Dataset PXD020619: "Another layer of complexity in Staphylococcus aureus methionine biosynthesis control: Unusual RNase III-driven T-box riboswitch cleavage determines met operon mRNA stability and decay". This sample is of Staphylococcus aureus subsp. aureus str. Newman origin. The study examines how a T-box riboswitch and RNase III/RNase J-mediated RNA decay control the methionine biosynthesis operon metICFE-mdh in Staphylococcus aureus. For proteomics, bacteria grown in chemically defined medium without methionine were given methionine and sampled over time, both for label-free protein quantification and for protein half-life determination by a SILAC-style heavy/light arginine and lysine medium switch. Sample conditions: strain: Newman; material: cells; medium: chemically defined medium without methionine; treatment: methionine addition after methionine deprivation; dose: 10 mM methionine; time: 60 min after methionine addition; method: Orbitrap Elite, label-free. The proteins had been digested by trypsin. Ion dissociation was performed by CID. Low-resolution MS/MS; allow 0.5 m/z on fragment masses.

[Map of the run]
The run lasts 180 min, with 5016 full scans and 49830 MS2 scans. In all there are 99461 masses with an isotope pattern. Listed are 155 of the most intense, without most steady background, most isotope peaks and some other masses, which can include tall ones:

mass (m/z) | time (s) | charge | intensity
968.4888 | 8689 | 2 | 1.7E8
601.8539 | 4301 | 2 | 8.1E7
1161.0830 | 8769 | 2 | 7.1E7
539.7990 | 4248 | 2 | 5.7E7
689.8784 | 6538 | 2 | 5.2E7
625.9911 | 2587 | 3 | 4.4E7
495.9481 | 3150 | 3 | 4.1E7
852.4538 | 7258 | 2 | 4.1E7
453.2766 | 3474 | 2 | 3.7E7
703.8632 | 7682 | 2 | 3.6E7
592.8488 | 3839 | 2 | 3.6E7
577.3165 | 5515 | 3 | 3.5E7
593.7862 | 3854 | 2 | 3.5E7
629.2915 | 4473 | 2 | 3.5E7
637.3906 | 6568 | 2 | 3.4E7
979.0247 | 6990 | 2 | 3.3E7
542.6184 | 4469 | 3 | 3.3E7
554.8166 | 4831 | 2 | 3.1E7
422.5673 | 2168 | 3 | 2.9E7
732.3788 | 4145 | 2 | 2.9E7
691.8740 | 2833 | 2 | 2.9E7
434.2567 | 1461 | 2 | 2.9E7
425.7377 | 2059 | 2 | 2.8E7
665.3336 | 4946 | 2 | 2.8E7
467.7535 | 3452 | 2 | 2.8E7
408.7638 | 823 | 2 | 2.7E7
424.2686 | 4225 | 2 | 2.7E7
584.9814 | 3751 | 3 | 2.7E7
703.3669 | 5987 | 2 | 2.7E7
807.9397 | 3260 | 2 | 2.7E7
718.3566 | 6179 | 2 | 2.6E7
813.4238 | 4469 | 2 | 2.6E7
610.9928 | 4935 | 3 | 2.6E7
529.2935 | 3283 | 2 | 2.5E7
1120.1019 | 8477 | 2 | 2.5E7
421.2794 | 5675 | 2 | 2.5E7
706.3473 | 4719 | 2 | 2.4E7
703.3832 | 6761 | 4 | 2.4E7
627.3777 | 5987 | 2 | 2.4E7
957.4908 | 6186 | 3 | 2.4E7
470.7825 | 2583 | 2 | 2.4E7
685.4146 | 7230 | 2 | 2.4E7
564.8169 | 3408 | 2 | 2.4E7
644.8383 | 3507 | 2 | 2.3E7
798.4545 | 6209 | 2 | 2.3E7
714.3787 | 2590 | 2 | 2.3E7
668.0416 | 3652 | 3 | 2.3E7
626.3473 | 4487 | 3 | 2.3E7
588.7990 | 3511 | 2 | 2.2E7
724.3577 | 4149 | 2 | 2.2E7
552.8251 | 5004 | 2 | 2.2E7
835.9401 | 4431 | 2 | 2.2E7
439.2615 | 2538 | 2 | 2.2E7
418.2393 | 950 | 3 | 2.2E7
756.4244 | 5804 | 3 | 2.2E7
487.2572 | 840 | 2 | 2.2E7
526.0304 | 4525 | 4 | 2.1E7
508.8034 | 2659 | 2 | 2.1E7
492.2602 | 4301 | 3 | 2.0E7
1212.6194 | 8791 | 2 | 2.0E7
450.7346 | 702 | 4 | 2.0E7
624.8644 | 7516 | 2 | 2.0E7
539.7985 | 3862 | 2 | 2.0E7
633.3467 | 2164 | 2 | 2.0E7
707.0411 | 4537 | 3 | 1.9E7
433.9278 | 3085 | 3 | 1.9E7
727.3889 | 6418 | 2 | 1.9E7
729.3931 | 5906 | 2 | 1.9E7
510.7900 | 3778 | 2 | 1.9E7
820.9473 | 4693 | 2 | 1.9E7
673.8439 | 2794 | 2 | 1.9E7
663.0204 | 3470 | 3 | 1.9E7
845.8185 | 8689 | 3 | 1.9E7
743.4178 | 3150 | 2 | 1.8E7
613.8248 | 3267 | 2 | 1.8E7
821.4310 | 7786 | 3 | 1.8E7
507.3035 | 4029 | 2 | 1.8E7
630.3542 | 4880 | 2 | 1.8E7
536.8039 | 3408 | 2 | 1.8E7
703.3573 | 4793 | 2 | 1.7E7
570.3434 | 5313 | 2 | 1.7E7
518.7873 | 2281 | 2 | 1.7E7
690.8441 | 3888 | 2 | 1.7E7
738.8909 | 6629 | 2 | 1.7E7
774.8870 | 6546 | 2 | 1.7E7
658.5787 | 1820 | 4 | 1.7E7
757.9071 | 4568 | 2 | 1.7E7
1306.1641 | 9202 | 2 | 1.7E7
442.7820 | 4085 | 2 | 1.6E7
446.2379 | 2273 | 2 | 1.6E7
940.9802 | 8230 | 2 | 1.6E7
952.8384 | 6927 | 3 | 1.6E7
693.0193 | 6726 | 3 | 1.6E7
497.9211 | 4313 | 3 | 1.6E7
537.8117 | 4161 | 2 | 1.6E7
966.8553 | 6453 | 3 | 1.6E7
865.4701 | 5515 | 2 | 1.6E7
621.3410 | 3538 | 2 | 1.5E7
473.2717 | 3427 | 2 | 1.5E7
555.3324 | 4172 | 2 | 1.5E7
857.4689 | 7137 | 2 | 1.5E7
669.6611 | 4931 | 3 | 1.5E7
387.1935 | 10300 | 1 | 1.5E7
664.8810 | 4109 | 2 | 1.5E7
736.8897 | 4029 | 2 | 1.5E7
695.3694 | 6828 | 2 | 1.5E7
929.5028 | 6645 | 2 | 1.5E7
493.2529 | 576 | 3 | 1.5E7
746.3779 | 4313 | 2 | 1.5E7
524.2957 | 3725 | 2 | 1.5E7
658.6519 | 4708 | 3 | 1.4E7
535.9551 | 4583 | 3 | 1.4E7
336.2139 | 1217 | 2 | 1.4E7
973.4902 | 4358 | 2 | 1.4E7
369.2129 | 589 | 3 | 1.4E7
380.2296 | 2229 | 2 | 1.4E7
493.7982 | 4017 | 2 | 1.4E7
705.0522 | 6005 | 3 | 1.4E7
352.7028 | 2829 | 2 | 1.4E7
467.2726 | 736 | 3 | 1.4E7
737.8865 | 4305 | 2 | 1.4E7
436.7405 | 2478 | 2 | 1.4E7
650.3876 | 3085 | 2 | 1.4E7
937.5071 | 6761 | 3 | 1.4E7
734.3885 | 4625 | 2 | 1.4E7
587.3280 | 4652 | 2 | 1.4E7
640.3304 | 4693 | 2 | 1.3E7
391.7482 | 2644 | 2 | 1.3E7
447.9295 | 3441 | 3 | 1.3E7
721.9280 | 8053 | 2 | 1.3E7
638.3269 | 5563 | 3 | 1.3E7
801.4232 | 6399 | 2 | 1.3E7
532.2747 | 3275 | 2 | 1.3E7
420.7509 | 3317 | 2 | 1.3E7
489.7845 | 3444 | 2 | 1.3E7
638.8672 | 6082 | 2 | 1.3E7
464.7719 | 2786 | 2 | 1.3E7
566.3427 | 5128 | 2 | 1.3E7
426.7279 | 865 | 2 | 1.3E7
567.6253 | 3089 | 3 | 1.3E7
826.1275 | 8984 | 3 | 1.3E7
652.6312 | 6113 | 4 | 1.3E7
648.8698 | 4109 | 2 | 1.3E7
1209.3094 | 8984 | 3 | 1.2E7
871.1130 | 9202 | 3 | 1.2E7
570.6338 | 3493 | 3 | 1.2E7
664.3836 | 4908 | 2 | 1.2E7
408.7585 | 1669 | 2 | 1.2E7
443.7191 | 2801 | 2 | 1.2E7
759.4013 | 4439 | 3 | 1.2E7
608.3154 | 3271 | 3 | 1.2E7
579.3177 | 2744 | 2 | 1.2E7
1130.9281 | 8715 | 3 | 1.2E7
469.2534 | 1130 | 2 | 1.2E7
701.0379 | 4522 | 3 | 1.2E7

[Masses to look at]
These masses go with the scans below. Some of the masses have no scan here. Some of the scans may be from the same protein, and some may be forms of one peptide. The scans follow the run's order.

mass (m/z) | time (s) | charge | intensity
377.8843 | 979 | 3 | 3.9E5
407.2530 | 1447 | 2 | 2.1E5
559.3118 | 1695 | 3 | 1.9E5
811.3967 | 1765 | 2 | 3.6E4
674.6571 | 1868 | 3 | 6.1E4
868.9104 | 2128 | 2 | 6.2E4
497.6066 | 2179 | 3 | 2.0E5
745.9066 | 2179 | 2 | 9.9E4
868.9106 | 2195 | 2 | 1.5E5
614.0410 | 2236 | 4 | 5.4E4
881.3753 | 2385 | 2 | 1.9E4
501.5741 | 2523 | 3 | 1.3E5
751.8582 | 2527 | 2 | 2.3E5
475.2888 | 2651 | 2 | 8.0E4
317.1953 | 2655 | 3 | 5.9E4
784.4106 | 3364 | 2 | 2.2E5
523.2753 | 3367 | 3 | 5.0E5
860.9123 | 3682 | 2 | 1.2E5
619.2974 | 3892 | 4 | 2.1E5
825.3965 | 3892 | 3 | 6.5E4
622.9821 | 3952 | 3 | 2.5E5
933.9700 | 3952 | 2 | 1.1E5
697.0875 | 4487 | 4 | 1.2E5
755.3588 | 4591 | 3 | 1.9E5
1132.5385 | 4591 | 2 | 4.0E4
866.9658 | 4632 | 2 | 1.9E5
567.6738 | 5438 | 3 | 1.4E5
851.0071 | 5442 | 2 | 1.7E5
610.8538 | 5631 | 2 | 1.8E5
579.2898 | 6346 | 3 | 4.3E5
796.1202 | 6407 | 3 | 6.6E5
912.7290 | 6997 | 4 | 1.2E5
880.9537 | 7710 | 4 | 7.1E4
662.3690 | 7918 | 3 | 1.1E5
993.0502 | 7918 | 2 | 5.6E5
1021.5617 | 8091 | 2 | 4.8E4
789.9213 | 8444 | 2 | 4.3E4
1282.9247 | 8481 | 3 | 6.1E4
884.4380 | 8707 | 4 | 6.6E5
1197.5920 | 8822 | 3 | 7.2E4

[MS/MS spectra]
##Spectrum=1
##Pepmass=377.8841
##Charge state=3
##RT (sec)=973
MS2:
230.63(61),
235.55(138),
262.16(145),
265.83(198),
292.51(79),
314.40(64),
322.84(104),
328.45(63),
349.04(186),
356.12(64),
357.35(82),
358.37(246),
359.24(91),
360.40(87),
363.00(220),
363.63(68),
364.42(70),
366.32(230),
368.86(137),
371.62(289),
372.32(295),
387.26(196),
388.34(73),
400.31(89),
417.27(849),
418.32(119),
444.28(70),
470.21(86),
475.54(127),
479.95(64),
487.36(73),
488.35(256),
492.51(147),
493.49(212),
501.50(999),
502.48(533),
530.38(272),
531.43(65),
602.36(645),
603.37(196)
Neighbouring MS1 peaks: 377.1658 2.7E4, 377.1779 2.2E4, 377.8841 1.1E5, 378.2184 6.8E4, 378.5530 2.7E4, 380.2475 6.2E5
Peak assignments:
493.49 b8++
322.84 b5++ or y5++
387.26 b6++ or y6++
488.35 y4 or b4
Putative peptide: TKEEREVLK, 0.70 / other, 0.30
Source protein: a variant or close relative of 2-oxoisovalerate dehydrogenase subunit alpha (NWMN_1423, A0A0H3K8A9), if the peptide is right

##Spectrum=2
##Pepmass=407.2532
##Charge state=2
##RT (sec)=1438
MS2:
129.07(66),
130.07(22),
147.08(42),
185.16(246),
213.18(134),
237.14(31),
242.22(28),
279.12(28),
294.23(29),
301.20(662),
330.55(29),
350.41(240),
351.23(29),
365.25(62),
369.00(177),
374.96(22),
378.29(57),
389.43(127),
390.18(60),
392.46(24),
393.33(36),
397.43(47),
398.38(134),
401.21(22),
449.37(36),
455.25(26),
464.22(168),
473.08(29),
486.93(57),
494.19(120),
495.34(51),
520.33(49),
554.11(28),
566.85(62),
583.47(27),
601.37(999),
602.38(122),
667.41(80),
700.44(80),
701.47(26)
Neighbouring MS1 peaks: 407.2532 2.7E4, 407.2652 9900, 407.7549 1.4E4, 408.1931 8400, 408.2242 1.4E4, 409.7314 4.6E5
Peak assignments:
147.08 y1 +K
294.23 y2 +F
365.25 y3 +A
464.22 y4 +V
601.37 y5 +H
301.20 y5++
700.44 y6 +V
213.18 b2 +IV
449.37 b4 +HV
520.33 b5 +A
667.41 b6 +F
129.07 y1-H2O
185.16 a2
398.38 parent-H2O++
602.38 y5 iso1
701.47 y6 iso1
Putative peptide: IVHVAFK, 0.99
Source protein: 3-isopropylmalate dehydrogenase (leuB, P65100)

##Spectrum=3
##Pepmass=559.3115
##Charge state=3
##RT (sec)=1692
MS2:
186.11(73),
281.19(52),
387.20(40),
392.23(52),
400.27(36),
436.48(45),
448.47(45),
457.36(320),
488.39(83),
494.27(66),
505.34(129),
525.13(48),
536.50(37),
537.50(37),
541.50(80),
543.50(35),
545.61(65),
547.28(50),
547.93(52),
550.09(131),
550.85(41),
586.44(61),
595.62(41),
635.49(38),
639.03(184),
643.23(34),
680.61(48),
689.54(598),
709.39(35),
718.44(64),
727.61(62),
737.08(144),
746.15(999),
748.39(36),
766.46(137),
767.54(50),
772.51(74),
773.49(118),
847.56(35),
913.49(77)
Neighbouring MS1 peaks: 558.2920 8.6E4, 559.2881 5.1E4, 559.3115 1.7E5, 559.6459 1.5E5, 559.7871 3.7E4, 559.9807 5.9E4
Peak assignments:
392.23 y4
505.34 y5 +L
718.44 y7 +NV
847.56 y8 +E
488.39 y9++ +K
639.03 y12++ +SVD
689.54 y13++ +T
746.15 y14++ +L
186.11 b2 +GK
400.27 b4 +LT
737.08 y14-H2O++
281.19 b3-H2O
Putative peptide: GKLTSVDKENVLASSK, 0.99
Source protein: 3-isopropylmalate dehydrogenase (leuB, P65100)

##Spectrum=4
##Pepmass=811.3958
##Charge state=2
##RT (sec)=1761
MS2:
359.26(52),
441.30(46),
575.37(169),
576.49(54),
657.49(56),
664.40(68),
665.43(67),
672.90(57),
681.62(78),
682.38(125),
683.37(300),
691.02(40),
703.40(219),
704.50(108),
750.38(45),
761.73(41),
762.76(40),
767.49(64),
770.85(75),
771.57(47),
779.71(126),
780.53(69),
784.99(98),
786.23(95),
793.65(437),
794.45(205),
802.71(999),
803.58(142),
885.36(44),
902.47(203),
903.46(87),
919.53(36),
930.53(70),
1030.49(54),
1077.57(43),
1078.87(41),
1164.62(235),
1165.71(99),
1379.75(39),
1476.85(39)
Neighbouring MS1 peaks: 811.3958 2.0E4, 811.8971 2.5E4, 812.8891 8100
Peak assignments:
359.26 y3 +VLK
575.37 y5 +SE
703.40 y6 +Q
930.53 y8 +QV
1077.57 y9 +M(ox)
1164.62 y10 +S
1379.75 y12 +SQ
919.53 b8
1476.85 y13-NH3
441.30 b4-NH3
902.47 b8-NH3
1030.49 b9-NH3
664.40 a6
802.71 parent-H2O++
576.49 y5 iso1
704.50 y6 iso1
903.46 b8-NH3 iso1
1165.71 y10 iso1
Putative peptide: QNSQSM(ox)QVQSEVLK, 0.99
Source protein: Alanine--tRNA ligase (alaS, A6QHF9)

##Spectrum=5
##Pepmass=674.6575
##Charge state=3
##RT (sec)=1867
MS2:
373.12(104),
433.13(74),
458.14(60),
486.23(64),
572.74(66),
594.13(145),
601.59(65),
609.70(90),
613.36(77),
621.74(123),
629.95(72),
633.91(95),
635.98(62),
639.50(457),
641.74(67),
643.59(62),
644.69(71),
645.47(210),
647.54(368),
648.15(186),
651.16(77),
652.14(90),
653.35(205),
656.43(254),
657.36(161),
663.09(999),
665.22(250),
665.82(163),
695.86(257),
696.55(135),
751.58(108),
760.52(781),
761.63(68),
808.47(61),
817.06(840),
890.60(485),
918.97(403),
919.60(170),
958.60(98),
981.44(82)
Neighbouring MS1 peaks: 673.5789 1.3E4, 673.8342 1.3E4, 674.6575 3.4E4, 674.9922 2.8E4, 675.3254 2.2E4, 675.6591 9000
Peak assignments:
647.54 y5
609.70 y10++
645.47 y11++ +A
695.86 y12++ +T
760.52 y13++ +E
817.06 y14++ +I
890.60 y15++ +M(ox)
594.13 y15+++
918.97 y16++ +G
651.16 y17+++ +N
751.58 y13-H2O++
373.12 b4-NH3
486.23 b5-NH3
Putative peptide: ANGM(ox)IETAQSEINSQKER, 0.99
Source protein: ATP synthase subunit b (atpF, A6QIV1)

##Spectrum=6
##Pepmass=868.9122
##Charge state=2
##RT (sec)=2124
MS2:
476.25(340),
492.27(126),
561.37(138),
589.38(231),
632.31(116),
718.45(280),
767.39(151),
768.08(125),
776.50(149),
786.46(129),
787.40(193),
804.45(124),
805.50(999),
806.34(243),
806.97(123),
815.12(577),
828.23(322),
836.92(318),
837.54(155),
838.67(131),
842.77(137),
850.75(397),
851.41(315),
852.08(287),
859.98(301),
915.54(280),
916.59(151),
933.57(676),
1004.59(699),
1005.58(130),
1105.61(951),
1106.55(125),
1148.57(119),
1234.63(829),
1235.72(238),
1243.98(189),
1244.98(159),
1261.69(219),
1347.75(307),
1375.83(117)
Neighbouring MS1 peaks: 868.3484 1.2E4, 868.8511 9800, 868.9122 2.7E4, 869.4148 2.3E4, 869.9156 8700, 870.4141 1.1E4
Peak assignments:
476.25 y4
589.38 y5 +I
718.45 y6 +E
805.50 y7 +S
933.57 y8 +Q
1004.59 y9 +A
1105.61 y10 +T
1234.63 y11 +E
1347.75 y12 +I
632.31 b6
804.45 b8 +TA
1148.57 b11 +QSE
1261.69 b12 +I
1375.83 b13 +N
767.39 y14-H2O++
786.46 b8-H2O
787.40 b8-NH3
776.50 y14++ or a8
915.54 y8-H2O or b9-NH3
859.98 parent-H2O++
806.34 y7 iso1
1005.58 y9 iso1
1106.55 y10 iso1
1235.72 y11 iso1
Putative peptide: ANGM(ox)IETAQSEINSQK, 0.99
Source protein: ATP synthase subunit b (atpF, A6QIV1)

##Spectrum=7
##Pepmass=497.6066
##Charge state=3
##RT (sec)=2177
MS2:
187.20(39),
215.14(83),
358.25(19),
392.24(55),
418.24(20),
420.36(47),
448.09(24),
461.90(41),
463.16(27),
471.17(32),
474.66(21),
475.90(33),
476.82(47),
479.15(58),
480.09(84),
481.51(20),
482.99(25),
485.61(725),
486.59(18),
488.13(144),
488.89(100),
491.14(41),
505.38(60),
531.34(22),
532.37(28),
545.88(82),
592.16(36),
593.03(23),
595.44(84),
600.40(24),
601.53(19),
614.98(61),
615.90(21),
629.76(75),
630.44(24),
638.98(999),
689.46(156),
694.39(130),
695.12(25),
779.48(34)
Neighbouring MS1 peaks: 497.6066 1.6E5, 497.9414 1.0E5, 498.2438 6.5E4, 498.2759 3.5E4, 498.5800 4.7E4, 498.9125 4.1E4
Compared with scan 3, this peptide measures about 185.11 Da lighter. The peaks in common include that scan's y4, y5, y12++ and y13++. Moved by the same mass: scan 3's b4 to 215.14 (b2 here).
Peak assignments:
392.24 y4
505.38 y5 +L
545.88 y10++
595.44 y11++ +V
638.98 y12++ +S
689.46 y13++ +T
215.14 b2 +LT
485.61 b9-NH3++
187.20 a2
Putative peptide: LTSVDKENVLASSK, 0.99
Source protein: 3-isopropylmalate dehydrogenase (leuB, P65100)

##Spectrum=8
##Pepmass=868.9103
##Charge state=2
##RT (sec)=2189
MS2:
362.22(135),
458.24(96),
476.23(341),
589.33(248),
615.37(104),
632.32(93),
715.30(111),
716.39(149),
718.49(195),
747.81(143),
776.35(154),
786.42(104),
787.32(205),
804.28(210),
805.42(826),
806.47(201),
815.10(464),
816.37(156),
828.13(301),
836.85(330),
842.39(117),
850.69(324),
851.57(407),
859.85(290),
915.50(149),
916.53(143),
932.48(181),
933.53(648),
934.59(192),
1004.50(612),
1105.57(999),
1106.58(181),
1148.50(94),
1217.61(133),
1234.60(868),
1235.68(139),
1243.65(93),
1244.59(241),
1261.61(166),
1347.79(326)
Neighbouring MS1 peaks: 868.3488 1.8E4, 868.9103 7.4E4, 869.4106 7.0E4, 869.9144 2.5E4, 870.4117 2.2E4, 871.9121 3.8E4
Same precursor as scan 6. Recurring here: scan 6's y5, y6, y7, y8, y9, y10, y11 and y12.
Peak assignments:
362.22 y3 +SQK
476.23 y4 +N
589.33 y5 +I
718.49 y6 +E
805.42 y7 +S
933.53 y8 +Q
1004.50 y9 +A
1105.57 y10 +T
1234.60 y11 +E
1347.79 y12 +I
747.81 y13++ +M(ox)
632.32 b6
804.28 b8 +TA
932.48 b9 +Q
1148.50 b11 +SE
1261.61 b12 +I
1217.61 y11-NH3
615.37 b6-NH3
715.30 b7-H2O
716.39 b7-NH3
786.42 b8-H2O
787.32 b8-NH3
1243.65 b12-H2O
1244.59 b12-NH3
458.24 y4-H2O or y8-H2O++
776.35 y14++ or a8
915.50 y8-H2O or b9-NH3
859.85 parent-H2O++
806.47 y7 iso1
934.59 y8 iso1
1106.58 y10 iso1
1235.68 y11 iso1
Putative peptide: ANGM(ox)IETAQSEINSQK, 0.99
Source protein: ATP synthase subunit b (atpF, A6QIV1)

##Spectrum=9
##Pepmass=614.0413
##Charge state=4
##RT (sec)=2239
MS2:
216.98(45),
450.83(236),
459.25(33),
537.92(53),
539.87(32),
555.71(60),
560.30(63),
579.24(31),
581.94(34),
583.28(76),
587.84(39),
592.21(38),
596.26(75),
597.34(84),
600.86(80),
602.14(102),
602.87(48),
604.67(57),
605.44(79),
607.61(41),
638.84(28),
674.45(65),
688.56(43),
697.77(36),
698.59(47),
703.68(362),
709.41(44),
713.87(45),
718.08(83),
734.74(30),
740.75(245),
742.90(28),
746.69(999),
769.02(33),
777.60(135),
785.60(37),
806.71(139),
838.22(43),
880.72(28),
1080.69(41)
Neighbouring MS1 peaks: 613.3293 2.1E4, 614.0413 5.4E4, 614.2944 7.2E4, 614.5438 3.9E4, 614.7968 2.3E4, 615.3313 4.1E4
Peak assignments:
450.83 y9++
638.84 y12++ +FND
688.56 y13++ +V
785.60 y15++ +GH
216.98 b2 +SE
539.87 b10++
777.60 b14++
703.68 y20+++ or b20+++
740.75 y21-H2O+++ or y21-NH3+++
746.69 y21+++ or y7
Putative peptide: SEESNSHLGHVFNDGPKESGGLR, 0.90
Source protein: Peptide methionine sulfoxide reductase MsrB (msrB, A6QGX4)

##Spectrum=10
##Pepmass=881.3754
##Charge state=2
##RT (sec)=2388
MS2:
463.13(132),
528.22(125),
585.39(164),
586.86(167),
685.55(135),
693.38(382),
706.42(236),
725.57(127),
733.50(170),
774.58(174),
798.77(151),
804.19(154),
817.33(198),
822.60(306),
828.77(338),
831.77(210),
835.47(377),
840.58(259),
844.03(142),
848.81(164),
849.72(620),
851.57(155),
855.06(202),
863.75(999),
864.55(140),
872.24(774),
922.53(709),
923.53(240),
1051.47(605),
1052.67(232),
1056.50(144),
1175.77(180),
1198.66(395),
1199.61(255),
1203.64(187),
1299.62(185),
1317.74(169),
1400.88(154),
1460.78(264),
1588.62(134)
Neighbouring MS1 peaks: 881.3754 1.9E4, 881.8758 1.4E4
Peak assignments:
706.42 y5
835.47 y6 +E
922.53 y7 +S
1051.47 y8 +E
1198.66 y9 +F
1299.62 y10 +T
1400.88 y11 +T
774.58 y12++ +M(ox)
840.58 b7
1056.50 b9 +SE
1203.64 b10 +M(ox)
693.38 b6-H2O
872.24 parent-H2O++
923.53 y7 iso1
1052.67 y8 iso1
1199.61 y9 iso1
Putative peptide: VDM(ox)TTFESEM(ox)QQQR, 0.99
Source protein: Alanine--tRNA ligase (alaS, A6QHF9)

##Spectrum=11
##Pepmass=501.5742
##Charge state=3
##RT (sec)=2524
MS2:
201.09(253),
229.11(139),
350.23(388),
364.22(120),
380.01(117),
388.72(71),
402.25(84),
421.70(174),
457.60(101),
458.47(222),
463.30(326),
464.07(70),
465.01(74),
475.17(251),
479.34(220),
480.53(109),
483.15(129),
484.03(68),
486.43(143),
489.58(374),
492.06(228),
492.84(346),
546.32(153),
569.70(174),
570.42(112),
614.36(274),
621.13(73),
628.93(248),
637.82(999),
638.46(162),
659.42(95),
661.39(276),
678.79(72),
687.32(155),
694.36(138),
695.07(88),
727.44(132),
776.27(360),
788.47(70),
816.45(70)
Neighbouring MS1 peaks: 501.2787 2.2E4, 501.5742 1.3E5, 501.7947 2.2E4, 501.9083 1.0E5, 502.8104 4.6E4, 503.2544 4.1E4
Peak assignments:
475.17 y4
546.32 y5 +A
661.39 y6 +D
776.27 y7 +D
388.72 y7++
637.82 y11++
694.36 y12++ +I
463.30 y12+++
229.11 b2 +DI
614.36 b5 +NRD
727.44 b6 +I
364.22 b6++
421.70 b7++ +D
479.34 b8++ +D
678.79 b12++
628.93 y11-H2O++
570.42 b10-H2O++
201.09 a2 or y2-NH3
Putative peptide: DINRDIDDAEQAK, 0.99
Source protein: ATP synthase subunit b (atpF, A6QIV1)

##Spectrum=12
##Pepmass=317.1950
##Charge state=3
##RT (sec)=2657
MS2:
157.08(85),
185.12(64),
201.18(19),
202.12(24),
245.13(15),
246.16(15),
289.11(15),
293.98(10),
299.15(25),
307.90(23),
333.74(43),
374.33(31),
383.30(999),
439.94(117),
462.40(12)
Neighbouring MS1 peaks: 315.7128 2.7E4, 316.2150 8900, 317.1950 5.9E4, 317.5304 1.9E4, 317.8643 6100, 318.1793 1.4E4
Peak assignments:
333.74 y5++
383.30 y6++ +V
439.94 y7++ +L
185.12 b2 +AL
374.33 y6-H2O++
157.08 a2
Putative peptide: ALVDKYLK, 0.90
Source protein: ATP synthase subunit b (atpF, A6QIV1)

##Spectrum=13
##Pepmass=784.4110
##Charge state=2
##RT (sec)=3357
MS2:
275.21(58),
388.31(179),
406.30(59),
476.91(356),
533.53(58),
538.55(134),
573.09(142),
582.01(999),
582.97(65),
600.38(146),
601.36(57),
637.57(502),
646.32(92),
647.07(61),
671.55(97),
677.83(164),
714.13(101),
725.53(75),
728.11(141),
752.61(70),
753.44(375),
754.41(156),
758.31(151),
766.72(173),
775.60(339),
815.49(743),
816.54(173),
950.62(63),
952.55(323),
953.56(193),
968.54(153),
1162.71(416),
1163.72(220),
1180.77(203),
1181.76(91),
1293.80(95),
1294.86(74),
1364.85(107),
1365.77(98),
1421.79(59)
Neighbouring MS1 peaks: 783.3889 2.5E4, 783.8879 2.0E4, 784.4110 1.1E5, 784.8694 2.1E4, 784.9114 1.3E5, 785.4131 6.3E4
Peak assignments:
275.21 y3 +AGK
388.31 y4 +I
600.38 y6 +PD
671.55 y7 +A
758.31 y8 +S
815.49 y9 +G
952.55 y10 +H
476.91 y10++
1162.71 y12 +PI
582.01 y12++
646.32 y13++ +E
728.11 y14++ +Y
406.30 b3 +LYE
753.44 b6 +PIH
968.54 b9 +GSA
1180.77 b11 +PD
1293.80 b12 +I
1364.85 b13 +A
1421.79 b14 +G
573.09 y12-H2O++
637.57 y13-H2O++
950.62 b9-H2O
725.53 a6
775.60 parent-H2O++
601.36 y6 iso1
754.41 b6 iso1
816.54 y9 iso1
953.56 y10 iso1
1163.72 y12 iso1
1181.76 b11 iso1
1294.86 b12 iso1
1365.77 b13 iso1
Putative peptide: LYEPIHGSAPDIAGK, 0.99
Source protein: 3-isopropylmalate dehydrogenase (leuB, P65100)

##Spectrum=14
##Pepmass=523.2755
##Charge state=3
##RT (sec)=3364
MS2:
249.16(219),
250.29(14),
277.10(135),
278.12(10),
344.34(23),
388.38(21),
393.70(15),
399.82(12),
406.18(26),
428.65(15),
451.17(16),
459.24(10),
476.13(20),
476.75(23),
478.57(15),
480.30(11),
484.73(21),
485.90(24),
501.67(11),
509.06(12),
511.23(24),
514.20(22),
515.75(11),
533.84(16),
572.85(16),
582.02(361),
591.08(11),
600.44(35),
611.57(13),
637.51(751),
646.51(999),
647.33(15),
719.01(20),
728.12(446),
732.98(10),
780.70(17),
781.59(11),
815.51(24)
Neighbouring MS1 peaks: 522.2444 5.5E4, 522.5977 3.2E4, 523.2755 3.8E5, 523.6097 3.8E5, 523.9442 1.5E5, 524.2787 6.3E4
Same neutral mass as scan 13, at another charge and at about the same time. Shared peaks include that scan's b3, y6, y9, y10++, y12++, y13++ and y14++.
Peak assignments:
600.44 y6
815.51 y9 +GSA
476.75 y10++ +H
582.02 y12++ +PI
646.51 y13++ +E
728.12 y14++ +Y
485.90 y14+++
277.10 b2 +LY
406.18 b3 +E
484.73 b9++
637.51 y13-H2O++
249.16 a2
Putative peptide: LYEPIHGSAPDIAGK, 0.99
Source protein: 3-isopropylmalate dehydrogenase (leuB, P65100)

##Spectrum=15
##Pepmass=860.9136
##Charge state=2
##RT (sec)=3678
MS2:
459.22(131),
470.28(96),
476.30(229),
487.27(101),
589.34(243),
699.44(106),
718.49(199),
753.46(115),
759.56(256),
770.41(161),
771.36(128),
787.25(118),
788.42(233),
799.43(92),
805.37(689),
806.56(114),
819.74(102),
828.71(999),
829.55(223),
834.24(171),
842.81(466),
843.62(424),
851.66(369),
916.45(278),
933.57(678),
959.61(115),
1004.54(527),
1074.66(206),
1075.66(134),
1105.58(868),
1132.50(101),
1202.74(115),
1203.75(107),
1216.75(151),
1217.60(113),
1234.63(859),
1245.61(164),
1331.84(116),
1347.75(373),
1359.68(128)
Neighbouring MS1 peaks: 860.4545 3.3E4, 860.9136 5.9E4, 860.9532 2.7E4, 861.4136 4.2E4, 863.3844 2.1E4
Relative to scan 8, the neutral mass is about 15.99 Da lighter. The peaks in common include that scan's y5, y6, y7, y8, y9, y10, y11 and y12. Shifted by that mass: that scan's b8 to 788.42, b9 to 916.45, b11 to 1132.50, b12 to 1245.61.
Peak assignments:
476.30 y4
589.34 y5 +I
718.49 y6 +E
805.37 y7 +S
933.57 y8 +Q
1004.54 y9 +A
1105.58 y10 +T
1234.63 y11 +E
1347.75 y12 +I
487.27 b5
788.42 b8 +ETA
916.45 b9 +Q
1132.50 b11 +SE
1245.61 b12 +I
1359.68 b13 +N
759.56 y14-H2O++
470.28 b5-NH3
699.44 b7-H2O
770.41 b8-H2O
459.22 y4-NH3 or a5
851.66 parent-H2O++
806.56 y7 iso1
Putative peptide: ANGMIETAQSEINSQK, 0.99
Source protein: ATP synthase subunit b (atpF, A6QIV1)

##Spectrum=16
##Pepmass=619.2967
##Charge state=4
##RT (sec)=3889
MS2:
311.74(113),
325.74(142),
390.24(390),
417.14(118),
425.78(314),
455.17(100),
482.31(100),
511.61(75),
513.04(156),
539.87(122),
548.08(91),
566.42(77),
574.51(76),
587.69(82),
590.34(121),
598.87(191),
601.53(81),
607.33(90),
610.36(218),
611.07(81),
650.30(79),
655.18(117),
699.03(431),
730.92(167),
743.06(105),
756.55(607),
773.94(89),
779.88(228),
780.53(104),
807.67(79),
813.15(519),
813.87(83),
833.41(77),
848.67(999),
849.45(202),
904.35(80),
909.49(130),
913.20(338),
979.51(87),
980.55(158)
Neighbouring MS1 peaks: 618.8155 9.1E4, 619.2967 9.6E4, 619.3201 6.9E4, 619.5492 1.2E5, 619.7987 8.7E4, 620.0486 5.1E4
Peak assignments:
417.14 y3 +IER
598.87 y9++
699.03 y11++ +SL
756.55 y12++ +D
813.15 y13++ +L
848.67 y14++ +A
913.20 y15++ +E
730.92 y18+++ +NNH
779.88 y19+++ +F
513.04 b4
650.30 b5 +H
325.74 b5++
390.24 b6++ +E
425.78 b7++ +A
482.31 b8++ +L
539.87 b9++ +D
833.41 b7-NH3
574.51 b10-H2O++
Putative peptide: HFNNHEALDSLTYTREEIER, 0.99
Source protein: 3-isopropylmalate dehydrogenase (leuB, P65100)

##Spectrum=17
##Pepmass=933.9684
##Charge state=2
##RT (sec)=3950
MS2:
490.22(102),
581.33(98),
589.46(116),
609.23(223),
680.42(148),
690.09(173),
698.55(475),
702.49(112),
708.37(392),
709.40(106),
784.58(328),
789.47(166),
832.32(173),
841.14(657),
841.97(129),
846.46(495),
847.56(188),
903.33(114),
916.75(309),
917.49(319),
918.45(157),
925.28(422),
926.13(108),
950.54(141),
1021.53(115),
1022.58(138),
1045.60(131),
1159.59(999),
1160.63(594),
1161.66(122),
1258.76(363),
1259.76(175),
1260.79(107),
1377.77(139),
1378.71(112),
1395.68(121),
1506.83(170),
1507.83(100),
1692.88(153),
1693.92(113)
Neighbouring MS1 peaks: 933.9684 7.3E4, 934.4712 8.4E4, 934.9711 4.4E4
Peak assignments:
490.22 y4
589.46 y5 +V
702.49 y6 +L
789.47 y7 +S
846.46 y8 +G
917.49 y9 +A
1045.60 y10 +Q
1159.59 y11 +N
1258.76 y12 +V
1395.68 y13 +H
698.55 y13++
784.58 y15++ +GD
841.14 y16++ +L
609.23 b6
708.37 b7 +V
950.54 b9 +NQ
1021.53 b10 +A
1377.77 b14
1506.83 b15 +E
1692.88 b17 +AD
581.33 a6
680.42 a7
925.28 parent-H2O++
709.40 b7 iso1
847.56 y8 iso1
918.45 y9 iso1
1160.63 y11 iso1
1259.76 y12 iso1
1507.83 b15 iso1
1693.92 b17 iso1
Putative peptide: SVLGDHVNQAGSLVEADR, 0.99
Source protein: Alanine--tRNA ligase (alaS, A6QHF9)

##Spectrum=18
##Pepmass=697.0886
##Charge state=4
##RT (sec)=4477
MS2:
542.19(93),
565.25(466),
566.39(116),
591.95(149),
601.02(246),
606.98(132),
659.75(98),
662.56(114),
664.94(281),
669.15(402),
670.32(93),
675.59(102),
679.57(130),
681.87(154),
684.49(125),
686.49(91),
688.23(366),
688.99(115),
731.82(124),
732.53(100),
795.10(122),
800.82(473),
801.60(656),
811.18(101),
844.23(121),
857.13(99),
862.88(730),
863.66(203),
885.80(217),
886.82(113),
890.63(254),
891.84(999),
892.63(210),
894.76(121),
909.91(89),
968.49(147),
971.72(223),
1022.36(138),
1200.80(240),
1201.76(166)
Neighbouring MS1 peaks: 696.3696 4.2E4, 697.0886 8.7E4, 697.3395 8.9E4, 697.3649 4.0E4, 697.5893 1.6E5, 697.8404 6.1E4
Peak assignments:
565.25 y5
968.49 y8 +C(cam)GW
971.72 y16++
1022.36 y17++ +T
681.87 y17+++
1200.80 y20++ +PLF
800.82 y20+++
891.84 y23+++ +SGK
659.75 b12++
801.60 b14++ +FH
909.91 b16++ +SE
606.98 b16+++
566.39 y5 iso1
Putative peptide: ISGKPLFTSEEKFHSEC(cam)GWPSFSK, 0.90
Source protein: Peptide methionine sulfoxide reductase MsrB (msrB, A6QGX4)

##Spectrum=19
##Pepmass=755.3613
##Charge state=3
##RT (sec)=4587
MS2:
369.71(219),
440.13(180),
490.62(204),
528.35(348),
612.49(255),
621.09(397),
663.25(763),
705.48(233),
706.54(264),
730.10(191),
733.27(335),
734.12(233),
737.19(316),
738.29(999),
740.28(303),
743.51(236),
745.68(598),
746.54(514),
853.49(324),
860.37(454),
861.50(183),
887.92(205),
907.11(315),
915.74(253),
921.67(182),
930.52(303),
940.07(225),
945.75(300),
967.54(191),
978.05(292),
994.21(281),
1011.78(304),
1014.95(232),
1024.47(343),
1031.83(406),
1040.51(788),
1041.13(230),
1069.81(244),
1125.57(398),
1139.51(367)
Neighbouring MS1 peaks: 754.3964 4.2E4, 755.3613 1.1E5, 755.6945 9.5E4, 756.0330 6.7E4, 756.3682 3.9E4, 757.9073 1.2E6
Peak assignments:
528.35 y4
738.29 y6 +PL
369.71 y6++
853.49 y7 +D
967.54 y8 +N
1024.47 y9 +G
1139.51 y10 +D
930.52 y17++
1011.78 y18++ +Y
1040.51 y19++ +G
1125.57 b11
621.09 b12++ +D
706.54 b14++ +GN
978.05 b19++
440.13 y3-NH3
921.67 y17-H2O++
Putative peptide: ALGYGIHGEQVDGNDPLAM(ox)YK, 0.99
Source protein: 2-oxoisovalerate dehydrogenase subunit alpha (NWMN_1423, A0A0H3K8A9)

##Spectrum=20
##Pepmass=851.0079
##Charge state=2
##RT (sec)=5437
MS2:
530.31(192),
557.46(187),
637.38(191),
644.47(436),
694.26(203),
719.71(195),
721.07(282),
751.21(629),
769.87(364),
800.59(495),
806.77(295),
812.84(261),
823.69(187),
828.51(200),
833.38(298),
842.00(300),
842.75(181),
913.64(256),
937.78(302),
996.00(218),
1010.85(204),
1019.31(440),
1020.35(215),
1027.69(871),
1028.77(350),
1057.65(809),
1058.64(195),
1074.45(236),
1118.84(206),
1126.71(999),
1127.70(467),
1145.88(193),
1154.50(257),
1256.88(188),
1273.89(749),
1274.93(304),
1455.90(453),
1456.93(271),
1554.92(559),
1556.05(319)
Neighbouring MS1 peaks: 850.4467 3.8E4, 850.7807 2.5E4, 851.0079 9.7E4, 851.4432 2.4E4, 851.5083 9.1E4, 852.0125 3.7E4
Peak assignments:
644.47 y6
800.59 y7 +R
913.64 y8 +I
1027.69 y9 +N
1126.71 y10 +V
1273.89 y11 +F
637.38 y11++
694.26 y12++ +L
751.21 y13++ +N
1057.65 b9
1455.90 b13
1554.92 b14 +V
530.31 y5-NH3
1256.88 y11-NH3
557.46 b5-H2O
842.00 parent-H2O++
1028.77 y9 iso1
1058.64 b9 iso1
1127.70 y10 iso1
1274.93 y11 iso1
1456.93 b13 iso1
1556.05 b14 iso1
Putative peptide: SLNLFVNIRPTTVVK, 0.99
Source protein: a variant or close relative of 3-isopropylmalate dehydrogenase (leuB, P65100)

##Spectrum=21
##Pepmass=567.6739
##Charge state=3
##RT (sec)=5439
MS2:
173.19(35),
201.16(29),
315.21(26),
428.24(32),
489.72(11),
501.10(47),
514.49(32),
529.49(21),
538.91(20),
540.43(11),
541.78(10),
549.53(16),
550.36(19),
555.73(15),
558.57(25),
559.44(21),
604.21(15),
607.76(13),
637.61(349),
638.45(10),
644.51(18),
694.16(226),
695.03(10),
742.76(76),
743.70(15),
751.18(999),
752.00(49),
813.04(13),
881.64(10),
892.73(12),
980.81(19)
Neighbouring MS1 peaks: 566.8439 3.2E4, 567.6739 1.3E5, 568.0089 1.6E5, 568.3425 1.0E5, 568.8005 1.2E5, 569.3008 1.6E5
Same neutral mass as scan 20, in a different charge state and at about the same time. The peaks in common include scan 20's y11++, y12++ and y13++.
Peak assignments:
514.49 y9++
637.61 y11++ +FV
694.16 y12++ +L
751.18 y13++ +N
501.10 y13+++
201.16 b2 +SL
315.21 b3 +N
428.24 b4 +L
Putative peptide: SLNLFVNIRPTTVVK, 0.90
Source protein: a variant or close relative of 3-isopropylmalate dehydrogenase (leuB, P65100)

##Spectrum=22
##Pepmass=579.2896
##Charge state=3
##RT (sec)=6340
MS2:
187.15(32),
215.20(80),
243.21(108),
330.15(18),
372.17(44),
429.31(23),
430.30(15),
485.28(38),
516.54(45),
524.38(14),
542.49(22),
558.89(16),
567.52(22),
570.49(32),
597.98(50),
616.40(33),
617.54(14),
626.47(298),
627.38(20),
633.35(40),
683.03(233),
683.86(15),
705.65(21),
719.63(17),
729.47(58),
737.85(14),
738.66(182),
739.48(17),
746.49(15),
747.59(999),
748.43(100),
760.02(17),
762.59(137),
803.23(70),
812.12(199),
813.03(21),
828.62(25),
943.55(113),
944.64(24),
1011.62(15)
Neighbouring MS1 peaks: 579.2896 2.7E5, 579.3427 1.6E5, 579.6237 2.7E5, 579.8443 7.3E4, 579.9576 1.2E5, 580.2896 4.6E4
Peak assignments:
633.35 y5
746.49 y6 +I
516.54 y9++ +GDL
597.98 y10++ +Y
626.47 y11++ +G
683.03 y12++ +L
747.59 y13++ +E
812.12 y14++ +E
243.21 b2 +LE
372.17 b3 +E
485.28 b4 +L
542.49 b5 +G
762.59 b7 +YG
616.40 y5-NH3
215.20 a2
617.54 y5-NH3 iso1
Putative peptide: LEELGYGDLISHFDK, 0.99
Source protein: Peptide methionine sulfoxide reductase MsrB (msrB, A6QGX4)

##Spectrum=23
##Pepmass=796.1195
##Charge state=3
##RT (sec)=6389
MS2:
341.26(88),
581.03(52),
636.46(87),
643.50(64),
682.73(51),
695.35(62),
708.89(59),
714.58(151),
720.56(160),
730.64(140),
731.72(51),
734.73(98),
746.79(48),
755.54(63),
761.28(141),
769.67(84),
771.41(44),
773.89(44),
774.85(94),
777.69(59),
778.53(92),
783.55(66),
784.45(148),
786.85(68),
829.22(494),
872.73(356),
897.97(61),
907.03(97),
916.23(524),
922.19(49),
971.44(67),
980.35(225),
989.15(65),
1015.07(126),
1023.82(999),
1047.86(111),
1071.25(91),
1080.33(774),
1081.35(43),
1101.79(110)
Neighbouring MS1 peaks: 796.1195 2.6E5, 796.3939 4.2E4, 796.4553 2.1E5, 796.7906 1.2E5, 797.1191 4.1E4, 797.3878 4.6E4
Peak assignments:
1047.86 y11
581.03 y12++ +I
829.22 y17++
916.23 y19++ +SS
980.35 y20++ +Q
1023.82 y21++ +S
1080.33 y22++ +L
720.56 y22+++
341.26 b3 +NIL
730.64 b7
1071.25 y22-H2O++
778.53 b15-H2O++
872.73 y18++ or b17++
731.72 b7 iso1
Putative peptide: NILSQSSPVATQIPHAVGAALALK, 0.45 / NILSQSSPVATQIPHAVGAALAIK, 0.45
Source protein: 2-oxoisovalerate dehydrogenase subunit alpha (NWMN_1423, A0A0H3K8A9)

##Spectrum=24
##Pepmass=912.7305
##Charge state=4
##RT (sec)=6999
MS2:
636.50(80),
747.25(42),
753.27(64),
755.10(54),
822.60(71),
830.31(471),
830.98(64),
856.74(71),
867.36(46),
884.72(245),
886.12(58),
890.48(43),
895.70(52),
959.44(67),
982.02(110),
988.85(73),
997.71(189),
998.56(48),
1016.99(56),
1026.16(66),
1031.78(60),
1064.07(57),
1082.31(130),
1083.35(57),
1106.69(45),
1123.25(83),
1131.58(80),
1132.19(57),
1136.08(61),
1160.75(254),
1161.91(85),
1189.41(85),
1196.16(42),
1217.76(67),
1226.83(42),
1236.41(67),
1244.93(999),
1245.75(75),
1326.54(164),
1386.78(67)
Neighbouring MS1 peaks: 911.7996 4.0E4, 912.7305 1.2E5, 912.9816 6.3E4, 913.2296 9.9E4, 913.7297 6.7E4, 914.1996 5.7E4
Peak assignments:
822.60 y7
636.50 y11++
982.02 y17++
1031.78 y18++ +V
1196.16 y21++ +EVT
1244.93 y22++ +P
830.31 y22+++
1326.54 y23++ +Y
997.71 b9
1160.75 b10 +Y
1189.41 b21++
884.72 b8 or y23+++
1082.31 y19++ or b19++
1131.58 y20++ or b20++
998.56 b9 iso1
1161.91 b10 iso1
Putative peptide: KVVNEVSQLYPEVTVNHLLVDAC(cam)SMHLITNPK, 0.99
Source protein: 3-isopropylmalate dehydrogenase (leuB, P65100)

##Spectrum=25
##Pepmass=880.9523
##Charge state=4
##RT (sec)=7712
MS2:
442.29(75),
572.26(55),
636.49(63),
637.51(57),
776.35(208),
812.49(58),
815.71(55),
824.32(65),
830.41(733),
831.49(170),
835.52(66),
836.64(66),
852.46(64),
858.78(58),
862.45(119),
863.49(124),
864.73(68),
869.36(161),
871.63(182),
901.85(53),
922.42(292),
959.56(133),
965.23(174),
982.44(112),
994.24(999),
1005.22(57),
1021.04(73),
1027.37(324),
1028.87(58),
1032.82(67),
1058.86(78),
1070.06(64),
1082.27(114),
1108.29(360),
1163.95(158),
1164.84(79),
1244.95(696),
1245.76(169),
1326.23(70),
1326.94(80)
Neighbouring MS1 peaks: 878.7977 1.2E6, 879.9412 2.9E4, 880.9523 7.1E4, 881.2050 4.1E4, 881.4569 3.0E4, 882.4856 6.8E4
Peak assignments:
572.26 y5
636.49 y11++
982.44 y17++
1082.27 y19++ +TV
1244.95 y22++ +PEV
830.41 y22+++
1326.94 y23++ +Y
965.23 y25+++ +QL
994.24 y26+++ +S
1027.37 y27+++ +V
1108.29 y29+++ +NE
869.36 b8
852.46 b8-NH3
Putative peptide: VVNEVSQLYPEVTVN(deam)HLLVDAC(cam)SMHLITNPK, 0.45 / VVNEVSQLYPEVTVNHLLVDAC(cam)SMHLITN(deam)PK, 0.15 / VVNEVSQLYPEVTVNHLLVDAC(cam)SMHLITNPK at M+1, 0.10 / other, 0.30
Source protein: 3-isopropylmalate dehydrogenase (leuB, P65100), if the peptide is right

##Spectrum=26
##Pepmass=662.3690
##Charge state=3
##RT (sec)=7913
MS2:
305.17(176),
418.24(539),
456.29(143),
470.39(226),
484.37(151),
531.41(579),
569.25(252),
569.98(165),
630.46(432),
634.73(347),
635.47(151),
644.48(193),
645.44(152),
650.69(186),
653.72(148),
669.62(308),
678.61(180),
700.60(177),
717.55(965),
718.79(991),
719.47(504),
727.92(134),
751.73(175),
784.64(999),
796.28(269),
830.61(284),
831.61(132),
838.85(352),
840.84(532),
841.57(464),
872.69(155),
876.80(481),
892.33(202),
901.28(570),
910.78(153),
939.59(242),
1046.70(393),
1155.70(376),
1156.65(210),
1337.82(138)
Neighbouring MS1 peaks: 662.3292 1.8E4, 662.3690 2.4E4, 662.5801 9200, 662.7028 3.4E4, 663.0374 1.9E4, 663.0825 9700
Peak assignments:
305.17 y3 +ASK
418.24 y4 +I
531.41 y5 +L
630.46 y6 +V
717.55 y7 +S
830.61 y8 +L
1046.70 y10 +SE
751.73 y14++
901.28 y17++ +ADI
484.37 b5
939.59 b9
470.39 b9++
1155.70 b11 +SE
634.73 b12++ +L
678.61 b13++ +S
727.92 b14++ +V
784.64 b15++ +L
840.84 b16++ +I
876.80 b17++ +A
700.60 y7-NH3
1337.82 b13-H2O
669.62 b13-H2O++
456.29 a5
831.61 y8 iso1
1156.65 b11 iso1
Putative peptide: AIADINNQVSELSVLIASK, 0.99
Source protein: ATP synthase subunit b (atpF, A6QIV1)

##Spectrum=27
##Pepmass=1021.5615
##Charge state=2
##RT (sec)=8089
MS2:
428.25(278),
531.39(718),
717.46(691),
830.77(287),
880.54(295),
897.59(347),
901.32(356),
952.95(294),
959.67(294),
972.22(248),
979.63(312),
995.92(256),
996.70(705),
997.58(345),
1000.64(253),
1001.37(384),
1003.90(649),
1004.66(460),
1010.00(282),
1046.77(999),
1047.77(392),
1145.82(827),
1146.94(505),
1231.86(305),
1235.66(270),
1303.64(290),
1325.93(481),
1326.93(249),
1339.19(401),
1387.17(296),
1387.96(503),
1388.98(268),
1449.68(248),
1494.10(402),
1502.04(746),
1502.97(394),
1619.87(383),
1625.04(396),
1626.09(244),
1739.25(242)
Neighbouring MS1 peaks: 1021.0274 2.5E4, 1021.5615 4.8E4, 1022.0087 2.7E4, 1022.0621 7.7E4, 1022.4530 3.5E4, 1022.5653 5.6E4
Relative to scan 26, the neutral mass is about 57.02 Da heavier. Shared peaks include that scan's y5, y7, y8, y10 and y17++. Moved by the same mass: scan 26's b9 to 996.70.
Peak assignments:
531.39 y5
717.46 y7 +SV
830.77 y8 +L
959.67 y9 +E
1046.77 y10 +S
1145.82 y11 +V
1387.96 y13 +NQ
1502.04 y14 +N
901.32 y17++ +ADI
428.25 b4
897.59 b8
996.70 b9 +V
1325.93 b12 +SEL
1625.04 b15 +SVL
880.54 b8-NH3
979.63 b9-NH3
997.58 b9 iso1
1047.77 y10 iso1
1146.94 y11 iso1
1326.93 b12 iso1
1388.98 y13 iso1
1502.97 y14 iso1
1626.09 b15 iso1
Putative peptide: (cam)-AIADINNQVSELSVLIASK, 0.50 / AIAD(cam)INNQVSELSVLIASK, 0.05 / other, 0.45
Source protein: ATP synthase subunit b (atpF, A6QIV1), if the peptide is right

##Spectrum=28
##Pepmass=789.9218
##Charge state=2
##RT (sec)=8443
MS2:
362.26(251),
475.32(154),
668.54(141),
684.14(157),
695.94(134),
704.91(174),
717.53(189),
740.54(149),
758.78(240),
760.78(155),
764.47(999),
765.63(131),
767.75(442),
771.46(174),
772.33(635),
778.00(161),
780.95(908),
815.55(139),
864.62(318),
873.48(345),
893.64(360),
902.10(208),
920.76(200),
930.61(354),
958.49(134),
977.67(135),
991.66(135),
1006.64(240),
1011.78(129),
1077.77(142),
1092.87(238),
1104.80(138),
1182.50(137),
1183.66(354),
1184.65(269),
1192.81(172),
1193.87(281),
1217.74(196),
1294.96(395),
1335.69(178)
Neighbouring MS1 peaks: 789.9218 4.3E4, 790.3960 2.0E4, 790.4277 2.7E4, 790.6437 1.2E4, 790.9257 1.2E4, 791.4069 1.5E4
Peak assignments:
362.26 y3 +SQK
475.32 y4 +L
717.53 y6 +EI
864.62 y7 +F
977.67 y8 +I
1092.87 y9 +D
1193.87 y10 +T
1294.96 y11 +T
704.91 y12++ +N
991.66 b8
1104.80 b9 +I
1217.74 b10 +L
780.95 parent-H2O++
Putative peptide: (cam)-LNTTDIFEILSQK, 0.80 / other, 0.20
Source protein: 3-isopropylmalate dehydrogenase (leuB, P65100), if the peptide is right

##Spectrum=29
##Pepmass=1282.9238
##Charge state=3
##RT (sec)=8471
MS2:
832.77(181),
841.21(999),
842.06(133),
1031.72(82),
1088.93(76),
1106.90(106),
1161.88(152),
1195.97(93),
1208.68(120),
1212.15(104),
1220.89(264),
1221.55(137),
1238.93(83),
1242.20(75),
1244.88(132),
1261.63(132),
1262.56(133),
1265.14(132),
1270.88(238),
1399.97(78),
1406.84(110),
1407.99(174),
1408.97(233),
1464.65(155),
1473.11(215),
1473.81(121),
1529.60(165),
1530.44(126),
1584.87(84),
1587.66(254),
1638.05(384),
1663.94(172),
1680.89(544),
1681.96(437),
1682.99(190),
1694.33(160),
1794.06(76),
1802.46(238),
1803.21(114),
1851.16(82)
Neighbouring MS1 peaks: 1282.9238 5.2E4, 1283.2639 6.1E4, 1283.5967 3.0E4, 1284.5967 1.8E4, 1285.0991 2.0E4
Peak assignments:
1208.68 y9
1680.89 y13
841.21 y13++
1106.90 y18++
1220.89 y20++ +TQ
1270.88 y21++ +V
1408.97 y23++ +YI
1473.11 y24++ +E
1529.60 y25++ +I
1587.66 y26++ +D
1638.05 y27++ +T
1694.33 y28++ +L
1802.46 y30++ +SE
1244.88 y31+++ +K
1031.72 b9
1406.84 b12 +YIV
1851.16 b31++
1212.15 y20-H2O++
1261.63 y21-H2O++
1681.96 y13 iso1
Putative peptide: DKSELTDIEYIVTQEN(deam)GTEPPFMNEYWNHFAK, 0.45 / DKSELTDIEYIVTQENGTEPPFMNEYWN(deam)HFAK, 0.10 / DKSELTDIEYIVTQENGTEPPFMN(deam)EYWNHFAK, 0.10 / other, 0.35
Source protein: Peptide methionine sulfoxide reductase MsrB (msrB, A6QGX4), if the peptide is right

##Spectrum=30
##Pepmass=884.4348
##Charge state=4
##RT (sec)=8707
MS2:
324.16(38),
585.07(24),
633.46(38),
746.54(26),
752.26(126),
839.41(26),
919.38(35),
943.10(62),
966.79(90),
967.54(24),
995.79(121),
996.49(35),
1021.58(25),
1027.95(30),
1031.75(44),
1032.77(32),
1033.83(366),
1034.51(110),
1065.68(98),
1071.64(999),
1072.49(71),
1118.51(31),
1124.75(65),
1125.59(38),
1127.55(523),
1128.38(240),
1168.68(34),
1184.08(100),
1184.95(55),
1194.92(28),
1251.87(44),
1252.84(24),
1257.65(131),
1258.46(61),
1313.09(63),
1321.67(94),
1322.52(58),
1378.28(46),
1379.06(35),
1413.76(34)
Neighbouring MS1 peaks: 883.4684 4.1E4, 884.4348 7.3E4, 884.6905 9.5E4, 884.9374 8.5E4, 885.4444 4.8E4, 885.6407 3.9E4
Peak assignments: no ion series assigned
Putative peptide: unidentified

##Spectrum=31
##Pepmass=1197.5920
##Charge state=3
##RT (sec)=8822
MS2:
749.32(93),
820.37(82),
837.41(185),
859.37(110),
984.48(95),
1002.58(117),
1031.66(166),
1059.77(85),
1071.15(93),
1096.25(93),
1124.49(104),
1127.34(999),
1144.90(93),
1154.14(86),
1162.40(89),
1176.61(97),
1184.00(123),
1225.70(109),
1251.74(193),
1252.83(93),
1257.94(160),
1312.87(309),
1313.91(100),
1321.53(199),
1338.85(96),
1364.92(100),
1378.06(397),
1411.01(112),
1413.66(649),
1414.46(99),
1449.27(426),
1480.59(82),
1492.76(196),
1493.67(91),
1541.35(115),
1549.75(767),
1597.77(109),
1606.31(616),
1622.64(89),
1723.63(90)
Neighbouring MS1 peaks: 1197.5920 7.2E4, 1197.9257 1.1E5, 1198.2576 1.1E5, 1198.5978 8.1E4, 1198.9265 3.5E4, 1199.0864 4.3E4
Peak assignments:
1031.66 y9
1251.74 y11 +GY
1364.92 y12 +L
1127.34 y19++
1184.00 y20++ +I
1321.53 y22++ +QF
1378.06 y23++ +I
1413.66 y24++ +A
1549.75 y27++ +NSA
1606.31 y28++ +I
1071.15 y28+++
1124.49 y29+++ +C(cam)
837.41 b7
1225.70 b10 +IQF
1338.85 b11 +I
1176.61 y10-H2O
749.32 b6-NH3
820.37 b7-NH3
1252.83 y11 iso1
Putative peptide: (cam)-YC(cam)INSAAIQFIPYEKLEELGYGDLISHFDK, 0.35 / other, 0.65
Source protein: Peptide methionine sulfoxide reductase MsrB (msrB, A6QGX4), if the peptide is right

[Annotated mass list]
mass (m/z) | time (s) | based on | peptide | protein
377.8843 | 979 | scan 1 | TKEEREVLK (uncertain) | a variant or close relative of 2-oxoisovalerate dehydrogenase subunit alpha (A0A0H3K8A9), if the peptide is right
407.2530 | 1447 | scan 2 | IVHVAFK | leuB
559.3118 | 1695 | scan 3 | GKLTSVDKENVLASSK | leuB
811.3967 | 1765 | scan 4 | QNSQSM(ox)QVQSEVLK | alaS
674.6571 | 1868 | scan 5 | ANGM(ox)IETAQSEINSQKER | atpF
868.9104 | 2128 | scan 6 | ANGM(ox)IETAQSEINSQK | atpF
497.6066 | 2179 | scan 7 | LTSVDKENVLASSK | leuB
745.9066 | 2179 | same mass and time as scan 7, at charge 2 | LTSVDKENVLASSK | leuB
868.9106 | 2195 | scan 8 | ANGM(ox)IETAQSEINSQK | atpF
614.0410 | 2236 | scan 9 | SEESNSHLGHVFNDGPKESGGLR | msrB
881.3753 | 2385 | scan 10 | VDM(ox)TTFESEM(ox)QQQR | alaS
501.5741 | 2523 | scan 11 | DINRDIDDAEQAK | atpF
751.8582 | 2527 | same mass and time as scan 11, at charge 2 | DINRDIDDAEQAK | atpF
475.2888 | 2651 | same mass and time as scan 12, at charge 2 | ALVDKYLK | atpF
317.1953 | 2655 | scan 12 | ALVDKYLK | atpF
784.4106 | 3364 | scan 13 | LYEPIHGSAPDIAGK | leuB
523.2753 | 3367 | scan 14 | LYEPIHGSAPDIAGK | leuB
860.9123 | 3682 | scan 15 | ANGMIETAQSEINSQK | atpF
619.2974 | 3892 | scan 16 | HFNNHEALDSLTYTREEIER | leuB
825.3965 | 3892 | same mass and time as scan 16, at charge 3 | HFNNHEALDSLTYTREEIER | leuB
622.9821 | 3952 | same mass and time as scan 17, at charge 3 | SVLGDHVNQAGSLVEADR | alaS
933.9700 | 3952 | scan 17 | SVLGDHVNQAGSLVEADR | alaS
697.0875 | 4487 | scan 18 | ISGKPLFTSEEKFHSEC(cam)GWPSFSK | msrB
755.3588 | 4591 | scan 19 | ALGYGIHGEQVDGNDPLAM(ox)YK | 2-oxoisovalerate dehydrogenase subunit alpha (A0A0H3K8A9)
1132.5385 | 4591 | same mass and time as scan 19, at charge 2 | ALGYGIHGEQVDGNDPLAM(ox)YK | 2-oxoisovalerate dehydrogenase subunit alpha (A0A0H3K8A9)
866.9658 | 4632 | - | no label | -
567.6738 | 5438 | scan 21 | SLNLFVNIRPTTVVK | a variant or close relative of leuB
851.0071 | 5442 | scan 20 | SLNLFVNIRPTTVVK | a variant or close relative of leuB
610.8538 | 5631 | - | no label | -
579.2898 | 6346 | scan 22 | LEELGYGDLISHFDK | msrB
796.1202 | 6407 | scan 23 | NILSQSSPVATQIPHAVGAALALK (I or L uncertain) | 2-oxoisovalerate dehydrogenase subunit alpha (A0A0H3K8A9)
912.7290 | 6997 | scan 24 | KVVNEVSQLYPEVTVNHLLVDAC(cam)SMHLITNPK | leuB
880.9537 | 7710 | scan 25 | VVNEVSQLYPEVTVN(deam)HLLVDAC(cam)SMHLITNPK (only a guess) | leuB, if the peptide is right
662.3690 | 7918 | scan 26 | AIADINNQVSELSVLIASK | atpF
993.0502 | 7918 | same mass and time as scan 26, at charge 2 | AIADINNQVSELSVLIASK | atpF
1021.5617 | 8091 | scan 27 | (cam)-AIADINNQVSELSVLIASK (uncertain) | atpF, if the peptide is right
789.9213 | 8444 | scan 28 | (cam)-LNTTDIFEILSQK (uncertain) | leuB, if the peptide is right
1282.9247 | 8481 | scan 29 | DKSELTDIEYIVTQEN(deam)GTEPPFMNEYWNHFAK (only a guess) | msrB, if the peptide is right
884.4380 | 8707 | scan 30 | no label | -
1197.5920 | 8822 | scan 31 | (cam)-YC(cam)INSAAIQFIPYEKLEELGYGDLISHFDK (only a guess) | msrB, if the peptide is right

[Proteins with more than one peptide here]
- Scans 2, 3, 7, 13, 14, 16, 20, 21 and 24: 7 peptides of 3-isopropylmalate dehydrogenase (leuB, P65100) or of its close relatives. Scans 25 and 28 may belong here too.
- Scans 4, 10 and 17: 3 peptides of Alanine--tRNA ligase (alaS, A6QHF9). These scans cover residues 416-429, 437-450 and 577-594 of its 876 residues.
- Scans 5, 6, 8, 11, 12, 15 and 26: 5 peptides of ATP synthase subunit b (atpF, A6QIV1). These scans cover residues 53-65, 112-148 and 161-168 of its 173 residues. Scan 27 may belong here too.
- Scans 9, 18 and 22: 3 peptides of Peptide methionine sulfoxide reductase MsrB (msrB, A6QGX4). These scans cover residues 43-66, 90-112 and 128-142 of its 142 residues. Scans 29 and 31 may belong here too.
- Scans 19 and 23: 2 peptides of 2-oxoisovalerate dehydrogenase subunit alpha (NWMN_1423, A0A0H3K8A9). These scans cover residues 114-137 and 201-221 of its 330 residues. Scan 1 may belong here too.